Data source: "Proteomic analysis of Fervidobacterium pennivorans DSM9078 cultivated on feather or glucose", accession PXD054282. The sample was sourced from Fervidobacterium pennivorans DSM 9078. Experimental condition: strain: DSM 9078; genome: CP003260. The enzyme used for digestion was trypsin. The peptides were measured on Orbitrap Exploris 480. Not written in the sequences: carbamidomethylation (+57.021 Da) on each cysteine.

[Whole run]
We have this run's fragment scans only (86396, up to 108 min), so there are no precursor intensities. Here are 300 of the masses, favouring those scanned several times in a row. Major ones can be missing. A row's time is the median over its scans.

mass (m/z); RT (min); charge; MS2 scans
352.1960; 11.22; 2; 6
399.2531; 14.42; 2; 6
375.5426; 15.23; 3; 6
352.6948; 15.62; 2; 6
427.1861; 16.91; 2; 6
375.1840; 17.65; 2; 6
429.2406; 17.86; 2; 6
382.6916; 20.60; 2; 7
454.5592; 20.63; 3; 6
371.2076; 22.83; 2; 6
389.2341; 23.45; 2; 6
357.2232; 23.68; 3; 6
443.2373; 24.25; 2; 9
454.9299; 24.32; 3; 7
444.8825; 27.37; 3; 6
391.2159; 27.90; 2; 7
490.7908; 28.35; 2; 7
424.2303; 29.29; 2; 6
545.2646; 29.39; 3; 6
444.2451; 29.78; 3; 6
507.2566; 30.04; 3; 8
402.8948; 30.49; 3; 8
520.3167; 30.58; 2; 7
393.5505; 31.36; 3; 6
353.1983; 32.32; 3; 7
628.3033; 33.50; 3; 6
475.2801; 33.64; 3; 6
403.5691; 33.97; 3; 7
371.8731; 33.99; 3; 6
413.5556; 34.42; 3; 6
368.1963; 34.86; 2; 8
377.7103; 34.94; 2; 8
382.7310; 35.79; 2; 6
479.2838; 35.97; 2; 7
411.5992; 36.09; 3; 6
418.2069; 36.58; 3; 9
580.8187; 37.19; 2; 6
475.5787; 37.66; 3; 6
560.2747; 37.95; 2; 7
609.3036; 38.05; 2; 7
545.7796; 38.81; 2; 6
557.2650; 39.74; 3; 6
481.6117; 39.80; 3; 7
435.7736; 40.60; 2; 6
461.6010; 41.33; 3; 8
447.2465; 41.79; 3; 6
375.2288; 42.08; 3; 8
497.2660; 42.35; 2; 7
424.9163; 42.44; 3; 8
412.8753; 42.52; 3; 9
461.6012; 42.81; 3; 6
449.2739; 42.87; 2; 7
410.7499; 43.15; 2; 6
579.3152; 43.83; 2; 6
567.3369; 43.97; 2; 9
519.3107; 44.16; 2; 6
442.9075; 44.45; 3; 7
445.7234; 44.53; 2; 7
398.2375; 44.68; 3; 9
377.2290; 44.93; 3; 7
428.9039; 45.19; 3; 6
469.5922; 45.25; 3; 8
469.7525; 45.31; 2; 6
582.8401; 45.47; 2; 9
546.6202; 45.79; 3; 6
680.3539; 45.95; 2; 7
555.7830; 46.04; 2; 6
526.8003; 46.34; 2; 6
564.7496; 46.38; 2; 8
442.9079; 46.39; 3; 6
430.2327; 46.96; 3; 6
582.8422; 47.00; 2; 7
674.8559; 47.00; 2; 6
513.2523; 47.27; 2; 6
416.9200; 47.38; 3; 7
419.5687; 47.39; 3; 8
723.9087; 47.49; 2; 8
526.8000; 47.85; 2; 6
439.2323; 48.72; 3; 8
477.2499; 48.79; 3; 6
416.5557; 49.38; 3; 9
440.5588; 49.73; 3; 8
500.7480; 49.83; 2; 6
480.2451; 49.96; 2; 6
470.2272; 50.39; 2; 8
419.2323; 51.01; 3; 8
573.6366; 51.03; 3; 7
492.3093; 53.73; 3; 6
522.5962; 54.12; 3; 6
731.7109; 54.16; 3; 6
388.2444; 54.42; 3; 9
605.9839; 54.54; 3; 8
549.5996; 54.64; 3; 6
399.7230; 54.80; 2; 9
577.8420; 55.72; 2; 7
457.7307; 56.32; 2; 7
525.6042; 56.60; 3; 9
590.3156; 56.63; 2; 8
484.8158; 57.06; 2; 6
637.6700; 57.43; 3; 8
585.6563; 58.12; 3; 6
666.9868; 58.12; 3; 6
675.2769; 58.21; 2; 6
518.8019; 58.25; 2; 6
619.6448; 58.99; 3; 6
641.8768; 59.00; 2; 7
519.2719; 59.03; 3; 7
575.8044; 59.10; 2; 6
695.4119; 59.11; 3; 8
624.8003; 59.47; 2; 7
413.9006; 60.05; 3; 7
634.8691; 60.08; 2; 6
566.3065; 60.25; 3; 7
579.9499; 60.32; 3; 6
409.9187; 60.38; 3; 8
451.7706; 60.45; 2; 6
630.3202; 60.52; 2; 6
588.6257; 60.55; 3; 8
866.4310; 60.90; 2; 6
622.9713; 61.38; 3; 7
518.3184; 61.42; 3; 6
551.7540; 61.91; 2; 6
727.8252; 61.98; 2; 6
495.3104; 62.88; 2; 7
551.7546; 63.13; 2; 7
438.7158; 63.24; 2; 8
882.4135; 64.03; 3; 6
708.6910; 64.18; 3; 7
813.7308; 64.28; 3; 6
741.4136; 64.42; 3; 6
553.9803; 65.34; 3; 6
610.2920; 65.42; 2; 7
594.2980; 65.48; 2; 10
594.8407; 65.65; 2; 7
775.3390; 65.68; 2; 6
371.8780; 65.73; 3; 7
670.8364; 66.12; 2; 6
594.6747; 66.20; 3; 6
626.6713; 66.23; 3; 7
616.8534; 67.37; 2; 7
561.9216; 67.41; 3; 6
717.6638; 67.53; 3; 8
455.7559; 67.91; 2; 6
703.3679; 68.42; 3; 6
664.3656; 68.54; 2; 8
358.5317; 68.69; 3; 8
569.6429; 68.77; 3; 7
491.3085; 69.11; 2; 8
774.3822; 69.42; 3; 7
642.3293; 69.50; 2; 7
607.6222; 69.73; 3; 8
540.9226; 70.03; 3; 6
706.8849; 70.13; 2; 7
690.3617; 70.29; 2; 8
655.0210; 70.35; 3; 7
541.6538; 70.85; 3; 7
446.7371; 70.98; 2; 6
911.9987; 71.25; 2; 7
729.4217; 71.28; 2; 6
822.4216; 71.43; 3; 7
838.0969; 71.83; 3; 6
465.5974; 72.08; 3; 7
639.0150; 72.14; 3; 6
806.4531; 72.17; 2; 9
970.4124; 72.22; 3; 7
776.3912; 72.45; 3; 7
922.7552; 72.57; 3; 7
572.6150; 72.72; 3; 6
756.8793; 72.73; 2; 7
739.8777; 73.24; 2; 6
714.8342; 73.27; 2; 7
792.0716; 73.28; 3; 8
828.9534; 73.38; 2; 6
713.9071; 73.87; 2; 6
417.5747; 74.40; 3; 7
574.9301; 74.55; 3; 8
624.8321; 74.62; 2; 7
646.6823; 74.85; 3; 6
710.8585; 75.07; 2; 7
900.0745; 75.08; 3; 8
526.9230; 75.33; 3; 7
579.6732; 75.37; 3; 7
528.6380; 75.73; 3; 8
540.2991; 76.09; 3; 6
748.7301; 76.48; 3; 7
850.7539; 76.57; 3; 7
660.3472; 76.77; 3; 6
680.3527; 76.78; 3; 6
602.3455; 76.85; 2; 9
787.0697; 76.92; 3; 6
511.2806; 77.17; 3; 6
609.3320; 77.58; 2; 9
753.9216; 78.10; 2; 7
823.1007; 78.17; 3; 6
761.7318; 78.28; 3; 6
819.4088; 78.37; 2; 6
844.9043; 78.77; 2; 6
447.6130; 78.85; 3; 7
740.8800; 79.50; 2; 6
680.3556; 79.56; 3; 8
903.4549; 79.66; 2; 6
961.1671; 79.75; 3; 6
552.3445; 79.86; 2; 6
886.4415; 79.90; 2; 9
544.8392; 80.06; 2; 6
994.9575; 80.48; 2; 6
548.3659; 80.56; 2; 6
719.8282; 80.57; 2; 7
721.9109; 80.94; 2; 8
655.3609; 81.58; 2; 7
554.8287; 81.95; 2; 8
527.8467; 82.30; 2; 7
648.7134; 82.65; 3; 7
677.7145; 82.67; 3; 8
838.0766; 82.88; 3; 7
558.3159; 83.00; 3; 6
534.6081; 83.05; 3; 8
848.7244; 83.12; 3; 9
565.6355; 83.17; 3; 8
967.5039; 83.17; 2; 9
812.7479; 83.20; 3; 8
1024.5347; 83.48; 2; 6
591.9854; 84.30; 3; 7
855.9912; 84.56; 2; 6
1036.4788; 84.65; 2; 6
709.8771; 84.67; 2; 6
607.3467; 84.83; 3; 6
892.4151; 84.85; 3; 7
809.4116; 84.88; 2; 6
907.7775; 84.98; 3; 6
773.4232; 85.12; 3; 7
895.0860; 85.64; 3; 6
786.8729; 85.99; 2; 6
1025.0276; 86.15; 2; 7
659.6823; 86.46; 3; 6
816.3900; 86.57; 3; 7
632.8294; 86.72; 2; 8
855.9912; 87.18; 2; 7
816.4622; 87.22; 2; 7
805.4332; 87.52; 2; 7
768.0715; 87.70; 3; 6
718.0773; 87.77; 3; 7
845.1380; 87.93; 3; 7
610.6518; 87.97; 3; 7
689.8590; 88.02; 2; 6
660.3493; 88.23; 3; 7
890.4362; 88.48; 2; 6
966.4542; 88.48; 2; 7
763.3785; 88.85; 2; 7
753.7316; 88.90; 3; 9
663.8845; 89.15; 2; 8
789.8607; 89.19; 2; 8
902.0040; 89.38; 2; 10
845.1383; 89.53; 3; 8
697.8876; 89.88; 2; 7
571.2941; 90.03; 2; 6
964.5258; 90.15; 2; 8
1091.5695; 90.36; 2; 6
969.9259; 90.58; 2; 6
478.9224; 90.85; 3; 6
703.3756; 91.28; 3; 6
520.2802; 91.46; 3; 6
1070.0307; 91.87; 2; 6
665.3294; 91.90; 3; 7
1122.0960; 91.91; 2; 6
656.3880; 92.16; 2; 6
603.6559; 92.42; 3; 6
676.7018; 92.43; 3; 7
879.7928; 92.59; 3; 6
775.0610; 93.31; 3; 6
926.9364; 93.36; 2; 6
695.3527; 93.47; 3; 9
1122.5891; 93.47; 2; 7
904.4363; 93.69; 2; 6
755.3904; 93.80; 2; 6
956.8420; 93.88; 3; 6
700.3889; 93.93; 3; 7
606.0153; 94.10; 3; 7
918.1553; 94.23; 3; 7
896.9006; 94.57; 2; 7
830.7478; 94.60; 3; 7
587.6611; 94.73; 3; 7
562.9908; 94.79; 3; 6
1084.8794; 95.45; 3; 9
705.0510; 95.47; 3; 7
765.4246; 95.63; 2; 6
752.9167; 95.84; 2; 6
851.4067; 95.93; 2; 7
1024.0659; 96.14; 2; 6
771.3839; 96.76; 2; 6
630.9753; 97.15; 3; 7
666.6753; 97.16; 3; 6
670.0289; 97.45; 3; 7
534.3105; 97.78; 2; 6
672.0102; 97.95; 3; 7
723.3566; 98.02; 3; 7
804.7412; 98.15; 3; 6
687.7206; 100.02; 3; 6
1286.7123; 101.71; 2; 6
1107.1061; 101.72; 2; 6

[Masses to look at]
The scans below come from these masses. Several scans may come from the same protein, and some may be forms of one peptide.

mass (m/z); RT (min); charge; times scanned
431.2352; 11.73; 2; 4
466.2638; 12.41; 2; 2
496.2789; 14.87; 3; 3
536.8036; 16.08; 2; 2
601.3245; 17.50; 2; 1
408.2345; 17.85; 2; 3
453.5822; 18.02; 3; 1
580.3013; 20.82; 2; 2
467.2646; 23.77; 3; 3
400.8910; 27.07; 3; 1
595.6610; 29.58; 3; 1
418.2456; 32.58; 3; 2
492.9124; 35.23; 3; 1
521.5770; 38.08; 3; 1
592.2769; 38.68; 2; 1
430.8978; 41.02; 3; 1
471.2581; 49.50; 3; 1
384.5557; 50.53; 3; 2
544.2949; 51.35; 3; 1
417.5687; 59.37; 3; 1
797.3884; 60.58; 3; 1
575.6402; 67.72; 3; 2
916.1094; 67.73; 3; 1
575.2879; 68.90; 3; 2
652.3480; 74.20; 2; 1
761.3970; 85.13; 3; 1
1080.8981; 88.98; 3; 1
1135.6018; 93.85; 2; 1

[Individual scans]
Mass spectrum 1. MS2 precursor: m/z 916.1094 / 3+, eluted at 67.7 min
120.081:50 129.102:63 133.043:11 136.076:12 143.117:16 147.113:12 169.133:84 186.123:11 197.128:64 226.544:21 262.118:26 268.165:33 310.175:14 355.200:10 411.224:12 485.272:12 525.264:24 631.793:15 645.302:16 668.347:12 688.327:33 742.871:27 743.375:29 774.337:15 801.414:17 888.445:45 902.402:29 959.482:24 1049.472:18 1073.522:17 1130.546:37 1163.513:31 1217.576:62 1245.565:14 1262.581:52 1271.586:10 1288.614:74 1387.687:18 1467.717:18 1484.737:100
Match: GLKDACEQFNVPVASGNASLYNTYK
How sure: secure
Source protein: Phosphoribosylformylglycinamidine synthase subunit PurL (purL, H9UD59)
Annotated peaks: 120.081 = imm. F; 129.102 = y1-H2O; 133.043 = imm. C(cam); 136.076 = imm. Y; 143.117 = a2; 147.113 = y1; 169.133 = internal VP-CO; 197.128 = internal VP; 262.118 = internal FN; 268.165 = internal PVA; 310.175 = y2; 355.200 = internal PVAS; 411.224 = y3; 485.272 = b5; 525.264 = y4; 631.793 = b11^2; 645.302 = b6; 688.327 = y5; 742.871 = y14^2; 743.375 = y14^2 M+1; 774.337 = b7; 801.414 = y6; 888.445 = y7; 902.402 = b8; 959.482 = y8; 1049.472 = b9; 1073.522 = y9; 1130.546 = y10; 1163.513 = b10; 1217.576 = y11; 1245.565 = b11-NH3; 1262.581 = b11; 1271.586 = y12-NH3; 1288.614 = y12; 1387.687 = y13; 1467.717 = y14-NH3; 1484.737 = y14

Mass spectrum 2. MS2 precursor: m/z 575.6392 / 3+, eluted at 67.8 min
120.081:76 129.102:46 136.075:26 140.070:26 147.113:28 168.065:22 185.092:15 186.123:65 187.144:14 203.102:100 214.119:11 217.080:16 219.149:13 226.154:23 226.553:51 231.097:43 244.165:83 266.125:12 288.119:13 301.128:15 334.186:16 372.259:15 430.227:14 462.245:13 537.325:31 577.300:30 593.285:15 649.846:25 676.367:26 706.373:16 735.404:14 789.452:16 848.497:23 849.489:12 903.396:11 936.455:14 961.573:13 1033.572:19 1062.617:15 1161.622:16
Match: TEPVHQMIIVFGEPK
How sure: secure
Source protein: Phosphoribosylformylglycinamidine synthase subunit PurL (purL, H9UD59)
Annotated peaks: 120.081 = imm. F; 129.102 = y1-H2O; 147.113 = y1; 203.102 = a2; 226.154 = y2-H2O; 231.097 = b2; 244.165 = y2; 266.125 = internal HQ; 334.186 = internal PVH; 430.227 = y4; 462.245 = internal PVHQ; 577.300 = y5; 593.285 = internal PVHQM; 649.846 = y11^2; 676.367 = y6; 706.373 = internal PVHQMI; 789.452 = y7; 936.455 = b8; 1033.572 = y9; 1161.622 = y10

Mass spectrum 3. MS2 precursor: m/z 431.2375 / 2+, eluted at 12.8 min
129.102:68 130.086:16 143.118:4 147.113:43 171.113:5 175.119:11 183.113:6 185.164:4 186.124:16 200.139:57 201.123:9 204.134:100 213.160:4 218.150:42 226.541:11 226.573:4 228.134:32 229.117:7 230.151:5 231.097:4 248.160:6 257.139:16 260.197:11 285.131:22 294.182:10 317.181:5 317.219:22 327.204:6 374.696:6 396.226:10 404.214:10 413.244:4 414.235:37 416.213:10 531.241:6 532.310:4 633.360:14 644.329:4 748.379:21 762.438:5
Match: IDTKADAK
How sure: secure
Source protein: Uncharacterized protein (Ferpe_1916, H9UEM2)
Annotated peaks: 129.102 = y1-H2O; 130.086 = y1-NH3; 147.113 = y1; 200.139 = y2-H2O; 201.123 = a2; 218.150 = y2; 229.117 = b2; 317.181 = y6^2; 374.696 = y7^2; 404.214 = y4; 416.213 = internal DTKA; 532.310 = y5; 633.360 = y6; 644.329 = b6; 748.379 = y7

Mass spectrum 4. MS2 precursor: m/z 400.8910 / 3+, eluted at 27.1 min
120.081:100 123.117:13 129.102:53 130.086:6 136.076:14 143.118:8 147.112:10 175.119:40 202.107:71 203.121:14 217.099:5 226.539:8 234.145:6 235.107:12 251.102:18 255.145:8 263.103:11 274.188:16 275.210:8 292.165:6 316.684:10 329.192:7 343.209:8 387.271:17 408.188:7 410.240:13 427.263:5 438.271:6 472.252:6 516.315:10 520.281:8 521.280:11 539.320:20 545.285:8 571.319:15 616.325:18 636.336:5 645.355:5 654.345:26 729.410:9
Match: EGKLQEEIVR
How sure: probable
Source protein: Phosphoribosylformylglycinamidine synthase subunit PurL (purL, H9UD59)
Annotated peaks: 175.119 = y1; 274.188 = y2; 387.271 = y3; 410.240 = b4-H2O; 516.315 = y4; 645.355 = y5
Probable co-eluting peptide: IAM[Oxidation]HIAAMAPR, charge 3, m/z 399.88; its peaks: 343.209 = y3; 545.285 = y5; 616.325 = y6; 729.410 = y7

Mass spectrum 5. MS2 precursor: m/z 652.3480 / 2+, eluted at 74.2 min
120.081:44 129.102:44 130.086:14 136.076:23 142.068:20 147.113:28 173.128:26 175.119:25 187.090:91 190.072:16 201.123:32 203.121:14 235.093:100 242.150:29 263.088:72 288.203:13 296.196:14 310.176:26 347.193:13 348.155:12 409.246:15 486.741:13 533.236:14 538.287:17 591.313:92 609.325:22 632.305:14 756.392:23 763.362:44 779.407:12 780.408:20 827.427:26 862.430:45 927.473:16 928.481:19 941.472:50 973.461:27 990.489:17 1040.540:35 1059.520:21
Match: LSIQVGDPFAEK
How sure: secure
Source protein: Phosphoribosylformylglycinamidine synthase subunit PurL (purL, H9UD59)
Annotated peaks: 120.081 = imm. F; 129.102 = y1-H2O; 130.086 = y1-NH3; 147.113 = y1; 173.128 = a2; 201.123 = b2; 296.196 = b3-H2O; 347.193 = y3; 348.155 = internal FAE; 486.741 = y9-H2O^2; 591.313 = y5; 763.362 = y7; 862.430 = y8; 973.461 = y9-NH3; 990.489 = y9
Probable co-eluting peptide: MMVNAFAEVYK, charge 2, m/z 651.81; its peaks: 263.088 = b2; 310.176 = y2; 409.246 = y3; 538.287 = y4; 609.325 = y5; 756.392 = y6; 827.427 = y7; 941.472 = y8; 1040.540 = y9

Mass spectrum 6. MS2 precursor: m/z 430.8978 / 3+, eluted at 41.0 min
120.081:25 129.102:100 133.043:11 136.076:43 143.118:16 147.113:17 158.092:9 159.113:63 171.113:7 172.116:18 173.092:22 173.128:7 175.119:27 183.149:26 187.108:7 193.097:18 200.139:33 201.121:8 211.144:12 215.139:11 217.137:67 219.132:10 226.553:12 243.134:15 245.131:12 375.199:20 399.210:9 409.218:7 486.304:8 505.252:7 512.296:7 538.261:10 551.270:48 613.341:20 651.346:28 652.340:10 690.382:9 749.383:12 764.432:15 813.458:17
Match: GSIGYSLTIHSR
How sure: probable
Source protein: Phosphoribosylformylglycinamidine synthase subunit PurL (purL, H9UD59)
Annotated peaks: 136.076 = imm. Y; 158.092 = y1-NH3; 175.119 = y1; 399.210 = y3; 512.296 = y4; 613.341 = y5; 813.458 = y7

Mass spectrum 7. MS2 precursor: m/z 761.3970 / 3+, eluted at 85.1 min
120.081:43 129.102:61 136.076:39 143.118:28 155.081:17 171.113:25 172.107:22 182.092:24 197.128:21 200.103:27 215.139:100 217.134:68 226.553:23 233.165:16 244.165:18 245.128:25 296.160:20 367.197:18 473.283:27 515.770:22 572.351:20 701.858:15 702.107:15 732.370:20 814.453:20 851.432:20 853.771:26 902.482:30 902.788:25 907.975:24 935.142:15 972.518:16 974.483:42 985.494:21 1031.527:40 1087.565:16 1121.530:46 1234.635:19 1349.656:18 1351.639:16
Match: QAIAALIDHDFICNQVLQGR
How sure: uncertain
Annotated peaks: 120.081 = imm. F; 172.107 = a2; 182.092 = b2-H2O; 200.103 = b2; 296.160 = b3-NH3; 367.197 = b4-NH3; 473.283 = y4; 515.770 = b10-H2O^2; 572.351 = y5; 814.453 = y7; 974.483 = y8; 985.494 = y17^2; 1087.565 = y9; 1234.635 = y10; 1349.656 = y11

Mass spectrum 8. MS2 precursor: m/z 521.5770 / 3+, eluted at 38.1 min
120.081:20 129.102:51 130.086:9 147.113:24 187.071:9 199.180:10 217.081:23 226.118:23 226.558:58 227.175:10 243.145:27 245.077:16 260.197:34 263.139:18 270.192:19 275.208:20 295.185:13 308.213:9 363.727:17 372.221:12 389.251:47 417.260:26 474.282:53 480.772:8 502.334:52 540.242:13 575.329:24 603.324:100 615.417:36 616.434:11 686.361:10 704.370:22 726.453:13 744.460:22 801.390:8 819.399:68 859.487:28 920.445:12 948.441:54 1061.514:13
Match: NGHFVLSMHDYSR
How sure: uncertain
Source protein: Phosphoribosylformylglycinamidine synthase subunit PurL (purL, H9UD59), if the peptide is right
Annotated peaks: 120.081 = imm. F; 540.242 = y4
Probable co-eluting peptide: RIFGETDELINKK, charge 3, m/z 521.62; its peaks: 147.113 = y1; 270.192 = b2; 275.208 = y2; 389.251 = y3; 417.260 = b3; 474.282 = b4; 502.334 = y4; 603.324 = b5; 615.417 = y5; 704.370 = b6; 744.460 = y6; 819.399 = b7; 859.487 = y7; 948.441 = b8

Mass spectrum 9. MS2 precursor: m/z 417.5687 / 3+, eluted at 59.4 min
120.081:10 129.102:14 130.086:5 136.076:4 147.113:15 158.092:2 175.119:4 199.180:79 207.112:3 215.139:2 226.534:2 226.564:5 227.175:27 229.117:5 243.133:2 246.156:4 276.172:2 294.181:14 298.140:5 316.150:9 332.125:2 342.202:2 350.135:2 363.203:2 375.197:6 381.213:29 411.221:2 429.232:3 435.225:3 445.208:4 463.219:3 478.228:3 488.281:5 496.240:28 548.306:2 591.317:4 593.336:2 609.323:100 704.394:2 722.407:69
Match: MKYLNILEAR
How sure: uncertain
Source protein: Phosphoribosylformylglycinamidine synthase subunit PurL (purL, H9UD59), if the peptide is right
Annotated peaks: 136.076 = imm. Y; 158.092 = y1-NH3; 175.119 = y1; 246.156 = y2; 375.197 = y3; 488.281 = y4

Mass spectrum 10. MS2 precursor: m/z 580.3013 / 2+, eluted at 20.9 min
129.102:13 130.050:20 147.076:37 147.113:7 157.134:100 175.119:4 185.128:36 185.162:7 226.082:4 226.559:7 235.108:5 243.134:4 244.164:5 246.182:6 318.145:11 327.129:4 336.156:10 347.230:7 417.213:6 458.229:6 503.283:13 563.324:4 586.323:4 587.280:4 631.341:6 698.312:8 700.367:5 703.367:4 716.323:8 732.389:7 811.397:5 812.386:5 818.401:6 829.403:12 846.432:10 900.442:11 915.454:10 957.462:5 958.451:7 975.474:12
Match: AIENTQKDLQ
How sure: secure
Source protein: Uncharacterized protein (Ferpe_1916, H9UEM2)
Annotated peaks: 130.050 = y1-NH3; 147.076 = y1; 157.134 = a2; 185.128 = b2; 243.134 = y2-NH3; 503.283 = y4; 631.341 = y5; 732.389 = y6; 829.403 = y7-NH3; 846.432 = y7; 900.442 = b8; 957.462 = y8-H2O; 958.451 = y8-NH3; 975.474 = y8

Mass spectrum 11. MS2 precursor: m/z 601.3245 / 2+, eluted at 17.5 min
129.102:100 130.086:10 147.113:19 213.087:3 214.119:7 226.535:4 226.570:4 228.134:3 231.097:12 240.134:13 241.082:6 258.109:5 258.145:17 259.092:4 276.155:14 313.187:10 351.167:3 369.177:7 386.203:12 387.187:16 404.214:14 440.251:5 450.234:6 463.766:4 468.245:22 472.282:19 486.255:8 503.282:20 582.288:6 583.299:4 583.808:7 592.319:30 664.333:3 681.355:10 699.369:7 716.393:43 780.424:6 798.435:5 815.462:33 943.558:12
Match: EEKVNVVQEK
How sure: secure
Source protein: Uncharacterized protein (Ferpe_1916, H9UEM2)
Annotated peaks: 129.102 = y1-H2O; 130.086 = y1-NH3; 147.113 = y1; 214.119 = internal VN; 228.134 = internal VQ; 231.097 = a2; 241.082 = b2-H2O; 258.109 = internal QE; 258.145 = y2-H2O; 259.092 = b2; 276.155 = y2; 313.187 = internal VNV; 369.177 = b3-H2O; 386.203 = y3-H2O; 387.187 = b3; 404.214 = y3; 463.766 = y8-NH3^2; 468.245 = b4-H2O; 472.282 = y8^2; 486.255 = b4; 503.282 = y4; 582.288 = b5-H2O; 592.319 = precursor-H2O^2; 681.355 = b6-H2O; 699.369 = b6; 716.393 = y6; 780.424 = b7-H2O; 798.435 = b7; 815.462 = y7; 943.558 = y8

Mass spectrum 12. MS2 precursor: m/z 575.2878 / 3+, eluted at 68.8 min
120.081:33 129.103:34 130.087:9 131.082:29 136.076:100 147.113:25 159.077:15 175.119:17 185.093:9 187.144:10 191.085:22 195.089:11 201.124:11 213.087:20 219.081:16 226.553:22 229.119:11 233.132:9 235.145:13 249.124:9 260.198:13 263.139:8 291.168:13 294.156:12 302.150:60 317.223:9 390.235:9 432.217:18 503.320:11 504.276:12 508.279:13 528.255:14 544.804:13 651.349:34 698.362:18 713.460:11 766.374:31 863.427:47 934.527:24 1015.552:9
Match: GHVYAIGYPDFSIER
How sure: secure
Source protein: Phosphoribosylformylglycinamidine synthase subunit PurL (purL, H9UD59)
Annotated peaks: 120.081 = imm. F; 136.076 = imm. Y; 175.119 = y1; 185.093 = internal PD-CO; 195.089 = b2; 201.124 = internal SI; 213.087 = internal PD; 235.145 = internal VY-CO; 263.139 = internal VY; 294.156 = b3; 432.217 = y7^2; 504.276 = y4; 528.255 = b5; 651.349 = y5; 698.362 = b7; 766.374 = y6; 863.427 = y7

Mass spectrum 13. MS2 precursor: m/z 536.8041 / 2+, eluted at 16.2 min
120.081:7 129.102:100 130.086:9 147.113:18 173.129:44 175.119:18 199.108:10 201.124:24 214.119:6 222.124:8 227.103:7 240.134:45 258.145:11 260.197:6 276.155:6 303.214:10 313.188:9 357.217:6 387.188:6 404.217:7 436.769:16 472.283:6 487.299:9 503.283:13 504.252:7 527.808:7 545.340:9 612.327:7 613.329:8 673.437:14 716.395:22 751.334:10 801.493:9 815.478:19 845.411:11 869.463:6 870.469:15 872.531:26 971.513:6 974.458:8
Compared with scan 11, this peptide measures about 129.04 Da lighter. The peaks in common include that scan's y1, y2, y3, y4, y6 and y8^2. Moved by the same mass: scan 11's b3 to 258.145 (b2 here), b4 to 357.217 (b3 here).
Match: EKVNVVQEK
How sure: secure
Source protein: Uncharacterized protein (Ferpe_1916, H9UEM2)
Annotated peaks: 129.102 = y1-H2O; 130.086 = y1-NH3; 147.113 = y1; 240.134 = b2-H2O; 258.145 = b2; 276.155 = y2; 313.188 = internal VNV; 357.217 = b3; 387.188 = y3-NH3; 404.217 = y3; 472.283 = y8^2; 503.283 = y4; 716.395 = y6

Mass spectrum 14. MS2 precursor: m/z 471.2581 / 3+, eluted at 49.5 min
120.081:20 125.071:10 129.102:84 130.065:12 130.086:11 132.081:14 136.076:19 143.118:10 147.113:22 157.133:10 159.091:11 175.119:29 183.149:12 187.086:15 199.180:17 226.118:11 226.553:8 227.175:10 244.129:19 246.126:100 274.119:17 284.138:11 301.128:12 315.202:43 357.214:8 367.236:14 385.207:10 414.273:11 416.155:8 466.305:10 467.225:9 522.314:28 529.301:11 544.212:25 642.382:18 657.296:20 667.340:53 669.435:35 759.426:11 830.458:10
Match: YHDQIIIDVPAK
How sure: secure
Source protein: Phosphoribosylformylglycinamidine synthase subunit PurL (purL, H9UD59)
Annotated peaks: 129.102 = y1-H2O; 130.086 = y1-NH3; 136.076 = imm. Y; 147.113 = y1; 301.128 = b2; 315.202 = y3; 414.273 = y4; 416.155 = b3; 529.301 = y5; 544.212 = b4; 642.382 = y6; 657.296 = b5

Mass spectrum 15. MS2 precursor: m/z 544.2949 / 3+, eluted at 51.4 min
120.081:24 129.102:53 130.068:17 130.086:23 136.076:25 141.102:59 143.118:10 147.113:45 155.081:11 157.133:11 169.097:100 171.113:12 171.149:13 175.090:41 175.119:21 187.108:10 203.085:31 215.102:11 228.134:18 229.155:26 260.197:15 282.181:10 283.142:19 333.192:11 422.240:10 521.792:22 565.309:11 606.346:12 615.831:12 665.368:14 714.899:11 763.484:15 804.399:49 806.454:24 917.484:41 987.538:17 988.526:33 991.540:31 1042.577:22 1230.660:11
Match: MAVVTSPEKAEEVLK
How sure: secure
Source protein: Phosphoribosylformylglycinamidine synthase subunit PurL (purL, H9UD59)
Annotated peaks: 129.102 = y1-H2O; 130.086 = y1-NH3; 147.113 = y1; 175.090 = a2; 203.085 = b2; 260.197 = y2; 521.792 = y9^2; 565.309 = y10^2; 615.831 = y11^2; 665.368 = y12^2; 714.899 = y13^2; 1042.577 = y9; 1230.660 = y11

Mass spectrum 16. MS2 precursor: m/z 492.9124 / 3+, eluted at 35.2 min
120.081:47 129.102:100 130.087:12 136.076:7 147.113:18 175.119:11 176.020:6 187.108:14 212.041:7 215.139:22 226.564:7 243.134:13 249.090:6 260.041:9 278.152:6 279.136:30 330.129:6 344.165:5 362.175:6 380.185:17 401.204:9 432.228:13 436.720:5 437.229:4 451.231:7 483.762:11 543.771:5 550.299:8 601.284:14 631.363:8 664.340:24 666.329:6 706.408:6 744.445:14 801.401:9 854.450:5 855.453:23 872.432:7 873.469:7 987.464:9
Match: FKDVDAHNVFER
How sure: secure
Source protein: Phosphoribosylformylglycinamidine synthase subunit PurL (purL, H9UD59)
Annotated peaks: 120.081 = imm. F; 175.119 = y1; 330.129 = internal DVD; 401.204 = y6^2; 436.720 = y7^2; 451.231 = y3; 543.771 = y9^2; 550.299 = y4; 601.284 = y10^2; 664.340 = y5; 801.401 = y6; 872.432 = y7; 987.464 = y8

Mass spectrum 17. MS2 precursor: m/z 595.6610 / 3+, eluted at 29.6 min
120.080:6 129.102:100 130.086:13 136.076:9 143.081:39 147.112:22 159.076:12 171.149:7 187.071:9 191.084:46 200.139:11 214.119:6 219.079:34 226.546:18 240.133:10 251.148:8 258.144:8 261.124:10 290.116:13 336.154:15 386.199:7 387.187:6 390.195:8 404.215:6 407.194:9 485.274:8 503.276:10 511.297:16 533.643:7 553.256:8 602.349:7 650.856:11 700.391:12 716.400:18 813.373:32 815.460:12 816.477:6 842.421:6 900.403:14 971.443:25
Compared with scan 11, the neutral mass is about 583.33 Da heavier. The peaks in common include scan 11's y1, y3, y4, y6 and y7. Moved by the same mass: that scan's b2 to 842.421 (b8 here).
Match: ADAKVVEEKVNVVQEK
How sure: secure
Source protein: Uncharacterized protein (Ferpe_1916, H9UEM2)
Annotated peaks: 129.102 = y1-H2O; 130.086 = y1-NH3; 147.112 = y1; 159.076 = a2; 187.071 = b2; 258.144 = y2-H2O; 386.199 = b4; 387.187 = y3-NH3; 404.215 = y3; 485.274 = b5; 503.276 = y4; 533.643 = y14^3; 602.349 = y5; 650.856 = y11^2; 700.391 = y12^2; 716.400 = y6; 815.460 = y7; 842.421 = b8

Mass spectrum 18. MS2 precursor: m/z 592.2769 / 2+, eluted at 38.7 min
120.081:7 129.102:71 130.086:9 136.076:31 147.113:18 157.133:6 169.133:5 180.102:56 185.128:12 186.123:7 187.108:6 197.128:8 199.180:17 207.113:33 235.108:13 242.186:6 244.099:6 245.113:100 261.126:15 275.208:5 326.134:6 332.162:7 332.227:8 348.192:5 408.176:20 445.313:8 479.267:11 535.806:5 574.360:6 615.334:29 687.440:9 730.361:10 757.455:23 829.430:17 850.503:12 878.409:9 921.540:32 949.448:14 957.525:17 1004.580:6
Match: SFASEDLTGEK
How sure: favoured
Source protein: Phosphoribosylformylglycinamidine synthase subunit PurL (purL, H9UD59), if the peptide is right
Annotated peaks: 120.081 = imm. F; 129.102 = y1-H2O; 130.086 = y1-NH3; 147.113 = y1; 207.113 = a2; 235.108 = b2; 878.409 = y8; 949.448 = y9

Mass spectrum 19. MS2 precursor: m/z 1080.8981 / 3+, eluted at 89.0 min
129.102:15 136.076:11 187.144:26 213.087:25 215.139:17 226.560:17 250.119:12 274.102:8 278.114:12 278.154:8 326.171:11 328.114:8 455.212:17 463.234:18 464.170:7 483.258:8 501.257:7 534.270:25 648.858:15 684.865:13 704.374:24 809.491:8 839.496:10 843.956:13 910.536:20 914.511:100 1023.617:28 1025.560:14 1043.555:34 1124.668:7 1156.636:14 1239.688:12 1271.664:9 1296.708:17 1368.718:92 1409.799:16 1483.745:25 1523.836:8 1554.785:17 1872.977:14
Match: TLSAGAKPIAITDGINYADPDIEPLGLAGQMK
How sure: secure
Source protein: Phosphoribosylformylglycinamidine synthase subunit PurL (purL, H9UD59)
Annotated peaks: 129.102 = y1-H2O; 136.076 = imm. Y; 187.144 = a2; 213.087 = internal DP; 215.139 = b2; 250.119 = internal NY-CO; 274.102 = internal TDG; 278.114 = internal NY; 278.154 = y2; 326.171 = internal PDI; 328.114 = internal DPD; 455.212 = internal PDIE; 463.234 = y4; 483.258 = b6-H2O; 534.270 = y5; 648.858 = b14^2; 684.865 = y13^2; 704.374 = y7; 839.496 = b9; 843.956 = b17^2; 910.536 = b10; 914.511 = y9; 1023.617 = b11; 1043.555 = y10; 1124.668 = b12; 1156.636 = y11; 1239.688 = b13; 1271.664 = y12; 1296.708 = b14; 1368.718 = y13; 1409.799 = b15; 1483.745 = y14; 1523.836 = b16; 1554.785 = y15; 1872.977 = b19

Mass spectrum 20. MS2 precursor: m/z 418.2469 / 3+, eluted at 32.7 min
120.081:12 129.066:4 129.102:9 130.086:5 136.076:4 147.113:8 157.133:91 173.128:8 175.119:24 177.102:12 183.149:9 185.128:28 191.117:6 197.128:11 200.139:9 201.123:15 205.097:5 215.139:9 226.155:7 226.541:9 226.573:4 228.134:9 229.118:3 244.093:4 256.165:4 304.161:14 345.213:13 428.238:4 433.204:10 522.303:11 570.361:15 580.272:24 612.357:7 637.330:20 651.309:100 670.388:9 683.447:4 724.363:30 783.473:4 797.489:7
Match: VENLNIPKPTK
How sure: probable
Source protein: Phosphoribosylformylglycinamidine synthase subunit PurL (purL, H9UD59)
Annotated peaks: 129.102 = y1-H2O; 130.086 = y1-NH3; 147.113 = y1; 201.123 = a2; 229.118 = b2; 345.213 = y3; 570.361 = y5; 683.447 = y6; 797.489 = y7
Probable co-eluting peptide: AIAFEER, charge 2, m/z 418.22; its peaks: 175.119 = y1; 185.128 = b2; 256.165 = b3; 304.161 = y2; 433.204 = y3; 580.272 = y4; 651.309 = y5

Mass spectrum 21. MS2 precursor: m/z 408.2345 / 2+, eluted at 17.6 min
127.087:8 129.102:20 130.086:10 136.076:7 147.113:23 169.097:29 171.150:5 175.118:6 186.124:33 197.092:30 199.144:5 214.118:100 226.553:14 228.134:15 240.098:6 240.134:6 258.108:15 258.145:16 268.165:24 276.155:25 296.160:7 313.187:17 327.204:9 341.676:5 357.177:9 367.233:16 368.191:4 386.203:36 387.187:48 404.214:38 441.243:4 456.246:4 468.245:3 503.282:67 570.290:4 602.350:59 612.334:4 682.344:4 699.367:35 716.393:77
Relative to scan 13, the neutral mass is about 257.14 Da lighter. Shared peaks include that scan's y1, y2, y3, y4 and y6.
Match: VNVVQEK
How sure: secure
Source protein: Uncharacterized protein (Ferpe_1916, H9UEM2)
Annotated peaks: 129.102 = y1-H2O; 130.086 = y1-NH3; 147.113 = y1; 171.150 = internal VV-CO; 186.124 = a2; 197.092 = b2-NH3; 199.144 = internal VV; 214.118 = b2; 228.134 = internal VQ; 240.098 = internal QE-H2O; 258.108 = internal QE; 258.145 = y2-H2O; 276.155 = y2; 296.160 = b3-NH3; 313.187 = b3; 327.204 = internal VVQ; 357.177 = internal VQE; 386.203 = y3-H2O; 387.187 = y3-NH3; 404.214 = y3; 441.243 = internal NVVQ; 456.246 = internal VVQE; 503.282 = y4; 602.350 = y5; 699.367 = y6-NH3; 716.393 = y6

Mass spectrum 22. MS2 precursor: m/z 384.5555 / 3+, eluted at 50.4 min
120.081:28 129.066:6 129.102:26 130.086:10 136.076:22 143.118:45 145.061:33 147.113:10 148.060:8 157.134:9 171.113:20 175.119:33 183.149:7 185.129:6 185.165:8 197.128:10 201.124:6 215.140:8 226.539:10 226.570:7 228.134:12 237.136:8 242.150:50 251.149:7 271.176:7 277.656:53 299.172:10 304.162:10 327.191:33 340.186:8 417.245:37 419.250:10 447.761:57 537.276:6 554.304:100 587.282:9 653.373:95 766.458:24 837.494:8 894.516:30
Match: SGLGAIVHLER
How sure: secure
Source protein: Phosphoribosylformylglycinamidine synthase subunit PurL (purL, H9UD59)
Annotated peaks: 129.066 = internal GA; 143.118 = internal GL-CO; 145.061 = b2; 157.134 = internal AI-CO; 171.113 = internal GL; 175.119 = y1; 185.129 = internal AI; 228.134 = internal GLG; 237.136 = internal VH; 242.150 = internal LGA; 251.149 = internal HL; 277.656 = y4^2; 299.172 = internal GLGA; 304.162 = y2; 327.191 = y5^2; 417.245 = y3; 419.250 = y7^2; 447.761 = y8^2; 537.276 = y4-NH3; 554.304 = y4; 653.373 = y5; 766.458 = y6; 837.494 = y7; 894.516 = y8

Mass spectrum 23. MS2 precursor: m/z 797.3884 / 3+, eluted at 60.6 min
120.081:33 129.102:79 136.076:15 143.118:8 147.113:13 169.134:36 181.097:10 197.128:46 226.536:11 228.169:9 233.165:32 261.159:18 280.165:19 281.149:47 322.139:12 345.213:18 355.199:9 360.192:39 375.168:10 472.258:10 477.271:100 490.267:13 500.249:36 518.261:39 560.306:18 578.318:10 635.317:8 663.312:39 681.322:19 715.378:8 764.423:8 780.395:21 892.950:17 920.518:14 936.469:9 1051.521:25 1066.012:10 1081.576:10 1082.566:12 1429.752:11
Match: LFEESPEEPIHDYTPSPFKK
How sure: probable
Source protein: Phosphoribosylformylglycinamidine synthase subunit PurL (purL, H9UD59)
Annotated peaks: 120.081 = imm. F; 129.102 = y1-H2O; 136.076 = imm. Y; 147.113 = y1; 233.165 = a2; 261.159 = b2; 715.378 = y12^2; 892.950 = y15^2; 936.469 = y16^2; 1082.566 = y9; 1429.752 = y12

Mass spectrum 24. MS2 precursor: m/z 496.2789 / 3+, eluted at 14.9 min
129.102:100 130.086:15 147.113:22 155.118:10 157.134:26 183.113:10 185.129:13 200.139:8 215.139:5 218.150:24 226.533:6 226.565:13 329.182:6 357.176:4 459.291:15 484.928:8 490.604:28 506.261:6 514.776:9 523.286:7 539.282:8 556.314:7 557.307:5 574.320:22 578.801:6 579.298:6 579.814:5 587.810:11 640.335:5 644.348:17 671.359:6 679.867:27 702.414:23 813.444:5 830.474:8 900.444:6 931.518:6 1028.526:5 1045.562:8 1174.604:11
Match: KAIENTQKDLQAK
How sure: secure
Source protein: Uncharacterized protein (Ferpe_1916, H9UEM2)
Annotated peaks: 129.102 = y1-H2O; 130.086 = y1-NH3; 147.113 = y1; 157.134 = internal AI-CO; 183.113 = b2-NH3; 185.129 = internal AI; 200.139 = b2; 218.150 = y2; 329.182 = b6^2; 357.176 = internal IEN; 459.291 = y4; 490.604 = precursor-NH3^3; 506.261 = b9-NH3^2; 514.776 = b9^2; 523.286 = y9^2; 539.282 = b5-NH3; 556.314 = b5; 574.320 = y5; 578.801 = y10-H2O^2; 579.298 = y10-NH3^2; 587.810 = y10^2; 640.335 = b6-NH3; 644.348 = y11^2; 671.359 = y12-NH3^2; 679.867 = y12^2; 702.414 = y6; 813.444 = y7-NH3; 830.474 = y7; 931.518 = y8; 1028.526 = b9; 1045.562 = y9; 1174.604 = y10

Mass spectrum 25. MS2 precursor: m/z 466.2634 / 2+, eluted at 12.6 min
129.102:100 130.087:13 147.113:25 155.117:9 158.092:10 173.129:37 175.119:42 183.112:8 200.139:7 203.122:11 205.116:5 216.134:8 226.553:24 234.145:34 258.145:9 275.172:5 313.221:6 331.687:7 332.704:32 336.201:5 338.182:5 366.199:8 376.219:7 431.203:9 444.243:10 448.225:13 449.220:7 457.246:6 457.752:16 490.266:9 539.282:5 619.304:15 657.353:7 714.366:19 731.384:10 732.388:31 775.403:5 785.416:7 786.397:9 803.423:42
Relative to scan 24, this peptide measures about 555.30 Da lighter. Recurring here: that scan's b2 and y1. Moved by the same mass: that scan's y7 to 275.172 (y2 here), y8 to 376.219 (y3 here), y9 to 490.266 (y4 here), y10 to 619.304 (y5 here).
Match: KAIENTQK
How sure: secure
Source protein: Uncharacterized protein (Ferpe_1916, H9UEM2)
Annotated peaks: 129.102 = y1-H2O; 130.087 = y1-NH3; 147.113 = y1; 183.112 = b2-NH3; 200.139 = b2; 258.145 = y2-NH3; 275.172 = y2; 313.221 = b3; 376.219 = y3; 457.752 = precursor-NH3^2; 490.266 = y4; 539.282 = b5-NH3; 619.304 = y5; 657.353 = b6; 732.388 = y6; 785.416 = b7; 786.397 = y7-NH3; 803.423 = y7

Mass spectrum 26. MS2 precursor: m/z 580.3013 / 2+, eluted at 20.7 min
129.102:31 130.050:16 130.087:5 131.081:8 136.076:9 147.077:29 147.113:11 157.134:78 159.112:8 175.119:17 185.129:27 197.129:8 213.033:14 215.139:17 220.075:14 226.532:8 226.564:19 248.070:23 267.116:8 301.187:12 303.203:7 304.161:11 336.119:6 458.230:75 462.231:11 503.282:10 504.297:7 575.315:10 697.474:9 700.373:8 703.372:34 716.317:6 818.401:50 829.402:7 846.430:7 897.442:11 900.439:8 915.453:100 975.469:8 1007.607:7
Same precursor as scan 10 and at about the same time. Shared peaks include that scan's b2, b8, y1, y4, y7 and y8.
Match: AIENTQKDLQ
How sure: secure
Source protein: Uncharacterized protein (Ferpe_1916, H9UEM2)
Annotated peaks: 130.050 = y1-NH3; 147.077 = y1; 157.134 = a2; 185.129 = b2; 503.282 = y4; 829.402 = y7-NH3; 846.430 = y7; 900.439 = b8; 975.469 = y8

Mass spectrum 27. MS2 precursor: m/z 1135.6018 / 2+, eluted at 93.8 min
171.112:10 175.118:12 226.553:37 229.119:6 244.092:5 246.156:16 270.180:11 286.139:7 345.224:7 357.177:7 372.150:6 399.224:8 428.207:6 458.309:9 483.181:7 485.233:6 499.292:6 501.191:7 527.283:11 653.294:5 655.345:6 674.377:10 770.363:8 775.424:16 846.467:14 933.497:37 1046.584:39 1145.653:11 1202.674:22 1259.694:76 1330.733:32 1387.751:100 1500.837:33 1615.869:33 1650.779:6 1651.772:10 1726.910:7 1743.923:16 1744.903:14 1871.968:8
Match: GLVEGAQDLGAGGVLSATSELVAR
How sure: secure
Source protein: Phosphoribosylformylglycinamidine synthase subunit PurL (purL, H9UD59)
Annotated peaks: 171.112 = b2; 175.118 = y1; 229.119 = internal VE; 244.092 = internal QD; 246.156 = y2; 270.180 = b3; 286.139 = internal VEG; 345.224 = y3; 357.177 = internal QDL; 372.150 = internal GAQD; 399.224 = b4; 458.309 = y4; 527.283 = b6; 655.345 = b7; 674.377 = y6; 770.363 = b8; 775.424 = y7; 846.467 = y8; 933.497 = y9; 1046.584 = y10; 1145.653 = y11; 1202.674 = y12; 1259.694 = y13; 1330.733 = y14; 1387.751 = y15; 1500.837 = y16; 1615.869 = y17; 1726.910 = y18-NH3; 1743.923 = y18; 1871.968 = y20

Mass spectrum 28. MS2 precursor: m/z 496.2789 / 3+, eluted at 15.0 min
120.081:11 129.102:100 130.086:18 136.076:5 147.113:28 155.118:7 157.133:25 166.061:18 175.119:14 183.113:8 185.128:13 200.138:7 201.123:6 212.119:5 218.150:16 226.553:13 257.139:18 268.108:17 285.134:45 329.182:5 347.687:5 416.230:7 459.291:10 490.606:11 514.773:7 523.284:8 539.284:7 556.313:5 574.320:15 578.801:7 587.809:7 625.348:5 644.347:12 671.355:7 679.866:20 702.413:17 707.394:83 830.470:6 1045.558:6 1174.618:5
Same precursor as scan 24 and at about the same time. Shared peaks include that scan's y6, y7, y9, y9^2, y10, y10^2, y11^2 and y12^2.
Match: KAIENTQKDLQAK
How sure: secure
Source protein: Uncharacterized protein (Ferpe_1916, H9UEM2)
Annotated peaks: 129.102 = y1-H2O; 130.086 = y1-NH3; 147.113 = y1; 183.113 = b2-NH3; 200.138 = b2; 201.123 = y2-NH3; 218.150 = y2; 329.182 = b6^2; 459.291 = y4; 490.606 = precursor-NH3^3; 514.773 = b9^2; 523.284 = y9^2; 539.284 = b5-NH3; 556.313 = b5; 574.320 = y5; 578.801 = y10-H2O^2; 587.809 = y10^2; 644.347 = y11^2; 671.355 = y12-NH3^2; 679.866 = y12^2; 702.413 = y6; 830.470 = y7; 1045.558 = y9; 1174.618 = y10

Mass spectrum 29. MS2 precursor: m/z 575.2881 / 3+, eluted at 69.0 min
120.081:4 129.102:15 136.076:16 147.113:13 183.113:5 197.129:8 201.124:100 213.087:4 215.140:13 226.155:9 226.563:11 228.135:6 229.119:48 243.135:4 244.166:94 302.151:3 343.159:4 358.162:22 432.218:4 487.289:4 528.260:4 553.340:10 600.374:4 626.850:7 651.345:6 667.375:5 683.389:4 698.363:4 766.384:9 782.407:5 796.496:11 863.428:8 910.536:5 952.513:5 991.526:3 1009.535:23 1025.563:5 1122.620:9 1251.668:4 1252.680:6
The same precursor as scan 12 and at about the same time. The peaks in common include that scan's b5, b7, y5, y6, y7 and y7^2.
Match: GHVYAIGYPDFSIER
How sure: probable
Source protein: Phosphoribosylformylglycinamidine synthase subunit PurL (purL, H9UD59)
Annotated peaks: 120.081 = imm. F; 136.076 = imm. Y; 432.218 = y7^2; 528.260 = b5; 651.345 = y5; 698.363 = b7; 766.384 = y6; 863.428 = y7

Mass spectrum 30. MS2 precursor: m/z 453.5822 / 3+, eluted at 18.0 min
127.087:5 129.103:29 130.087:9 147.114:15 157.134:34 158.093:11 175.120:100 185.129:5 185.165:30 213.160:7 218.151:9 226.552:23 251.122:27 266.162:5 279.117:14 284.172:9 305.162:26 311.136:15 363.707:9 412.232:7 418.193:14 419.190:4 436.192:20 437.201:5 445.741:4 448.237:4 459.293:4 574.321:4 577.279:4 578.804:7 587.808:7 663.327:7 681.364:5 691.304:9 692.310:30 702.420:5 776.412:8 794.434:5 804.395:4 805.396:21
Relative to scan 24, this peptide measures about 128.09 Da lighter. The peaks in common include scan 24's y1, y2, y4, y5, y6 and y10^2.
Match: AIENTQKDLQAK
How sure: secure
Source protein: Uncharacterized protein (Ferpe_1916, H9UEM2)
Annotated peaks: 129.103 = y1-H2O; 130.087 = y1-NH3; 147.114 = y1; 157.134 = a2; 185.129 = b2; 218.151 = y2; 459.293 = y4; 574.321 = y5; 578.804 = y10-H2O^2; 587.808 = y10^2; 702.420 = y6

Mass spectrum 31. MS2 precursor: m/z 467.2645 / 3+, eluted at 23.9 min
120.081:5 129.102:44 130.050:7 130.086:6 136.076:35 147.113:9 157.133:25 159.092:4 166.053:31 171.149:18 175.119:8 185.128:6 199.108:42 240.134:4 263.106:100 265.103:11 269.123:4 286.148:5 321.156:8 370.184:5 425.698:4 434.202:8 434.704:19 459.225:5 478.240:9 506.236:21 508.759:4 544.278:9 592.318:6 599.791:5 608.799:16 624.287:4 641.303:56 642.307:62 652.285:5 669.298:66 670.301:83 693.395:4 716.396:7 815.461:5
Compared with scan 11, the neutral mass is about 198.14 Da heavier. Shared peaks include that scan's y1, y6 and y7.
Match: VVEEKVNVVQEK
How sure: probable
Source protein: Uncharacterized protein (Ferpe_1916, H9UEM2)
Annotated peaks: 129.102 = y1-H2O; 130.086 = y1-NH3; 147.113 = y1; 171.149 = a2; 592.318 = y10-H2O^2; 716.396 = y6; 815.461 = y7

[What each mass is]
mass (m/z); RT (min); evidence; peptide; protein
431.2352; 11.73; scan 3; IDTKADAK; Uncharacterized protein (H9UEM2)
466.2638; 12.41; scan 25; KAIENTQK; Uncharacterized protein (H9UEM2)
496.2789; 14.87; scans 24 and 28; KAIENTQKDLQAK; Uncharacterized protein (H9UEM2)
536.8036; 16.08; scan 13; EKVNVVQEK; Uncharacterized protein (H9UEM2)
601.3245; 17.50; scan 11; EEKVNVVQEK; Uncharacterized protein (H9UEM2)
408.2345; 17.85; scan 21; VNVVQEK; Uncharacterized protein (H9UEM2)
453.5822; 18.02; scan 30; AIENTQKDLQAK; Uncharacterized protein (H9UEM2)
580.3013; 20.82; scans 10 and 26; AIENTQKDLQ; Uncharacterized protein (H9UEM2)
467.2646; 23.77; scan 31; VVEEKVNVVQEK; Uncharacterized protein (H9UEM2)
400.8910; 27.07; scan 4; EGKLQEEIVR; purL
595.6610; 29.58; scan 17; ADAKVVEEKVNVVQEK; Uncharacterized protein (H9UEM2)
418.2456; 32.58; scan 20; VENLNIPKPTK; purL
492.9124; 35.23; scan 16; FKDVDAHNVFER; purL
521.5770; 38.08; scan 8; NGHFVLSMHDYSR (uncertain); purL, if the peptide is right
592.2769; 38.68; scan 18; SFASEDLTGEK (uncertain); purL, if the peptide is right
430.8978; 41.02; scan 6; GSIGYSLTIHSR; purL
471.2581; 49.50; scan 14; YHDQIIIDVPAK; purL
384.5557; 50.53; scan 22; SGLGAIVHLER; purL
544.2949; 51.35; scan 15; MAVVTSPEKAEEVLK; purL
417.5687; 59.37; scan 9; MKYLNILEAR (uncertain); purL, if the peptide is right
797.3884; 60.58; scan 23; LFEESPEEPIHDYTPSPFKK; purL
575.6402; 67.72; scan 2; TEPVHQMIIVFGEPK; purL
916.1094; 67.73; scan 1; GLKDACEQFNVPVASGNASLYNTYK; purL
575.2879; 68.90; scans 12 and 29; GHVYAIGYPDFSIER; purL
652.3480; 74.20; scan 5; LSIQVGDPFAEK; purL
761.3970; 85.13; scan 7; QAIAALIDHDFICNQVLQGR (only a guess); -
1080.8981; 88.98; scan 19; TLSAGAKPIAITDGINYADPDIEPLGLAGQMK; purL
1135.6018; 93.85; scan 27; GLVEGAQDLGAGGVLSATSELVAR; purL

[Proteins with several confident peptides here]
- Scans 1, 2, 4, 5, 6, 12, 14, 15, 16, 19, 20, 22, 23, 27 and 29: 14 peptides of Phosphoribosylformylglycinamidine synthase subunit PurL (purL, H9UD59). These scans cover residues 203-214, 227-261, 283-297, 322-353, 359-370, 394-405, 428-484, 500-535 and 573-587 of its 599 residues. Scans 8, 9 and 18 may belong here too.
- Scans 3, 10, 11, 13, 17, 21, 24, 25, 26, 28, 30 and 31: 10 peptides of Uncharacterized protein (Ferpe_1916, H9UEM2). These scans cover residues 243-275 of its 302 residues.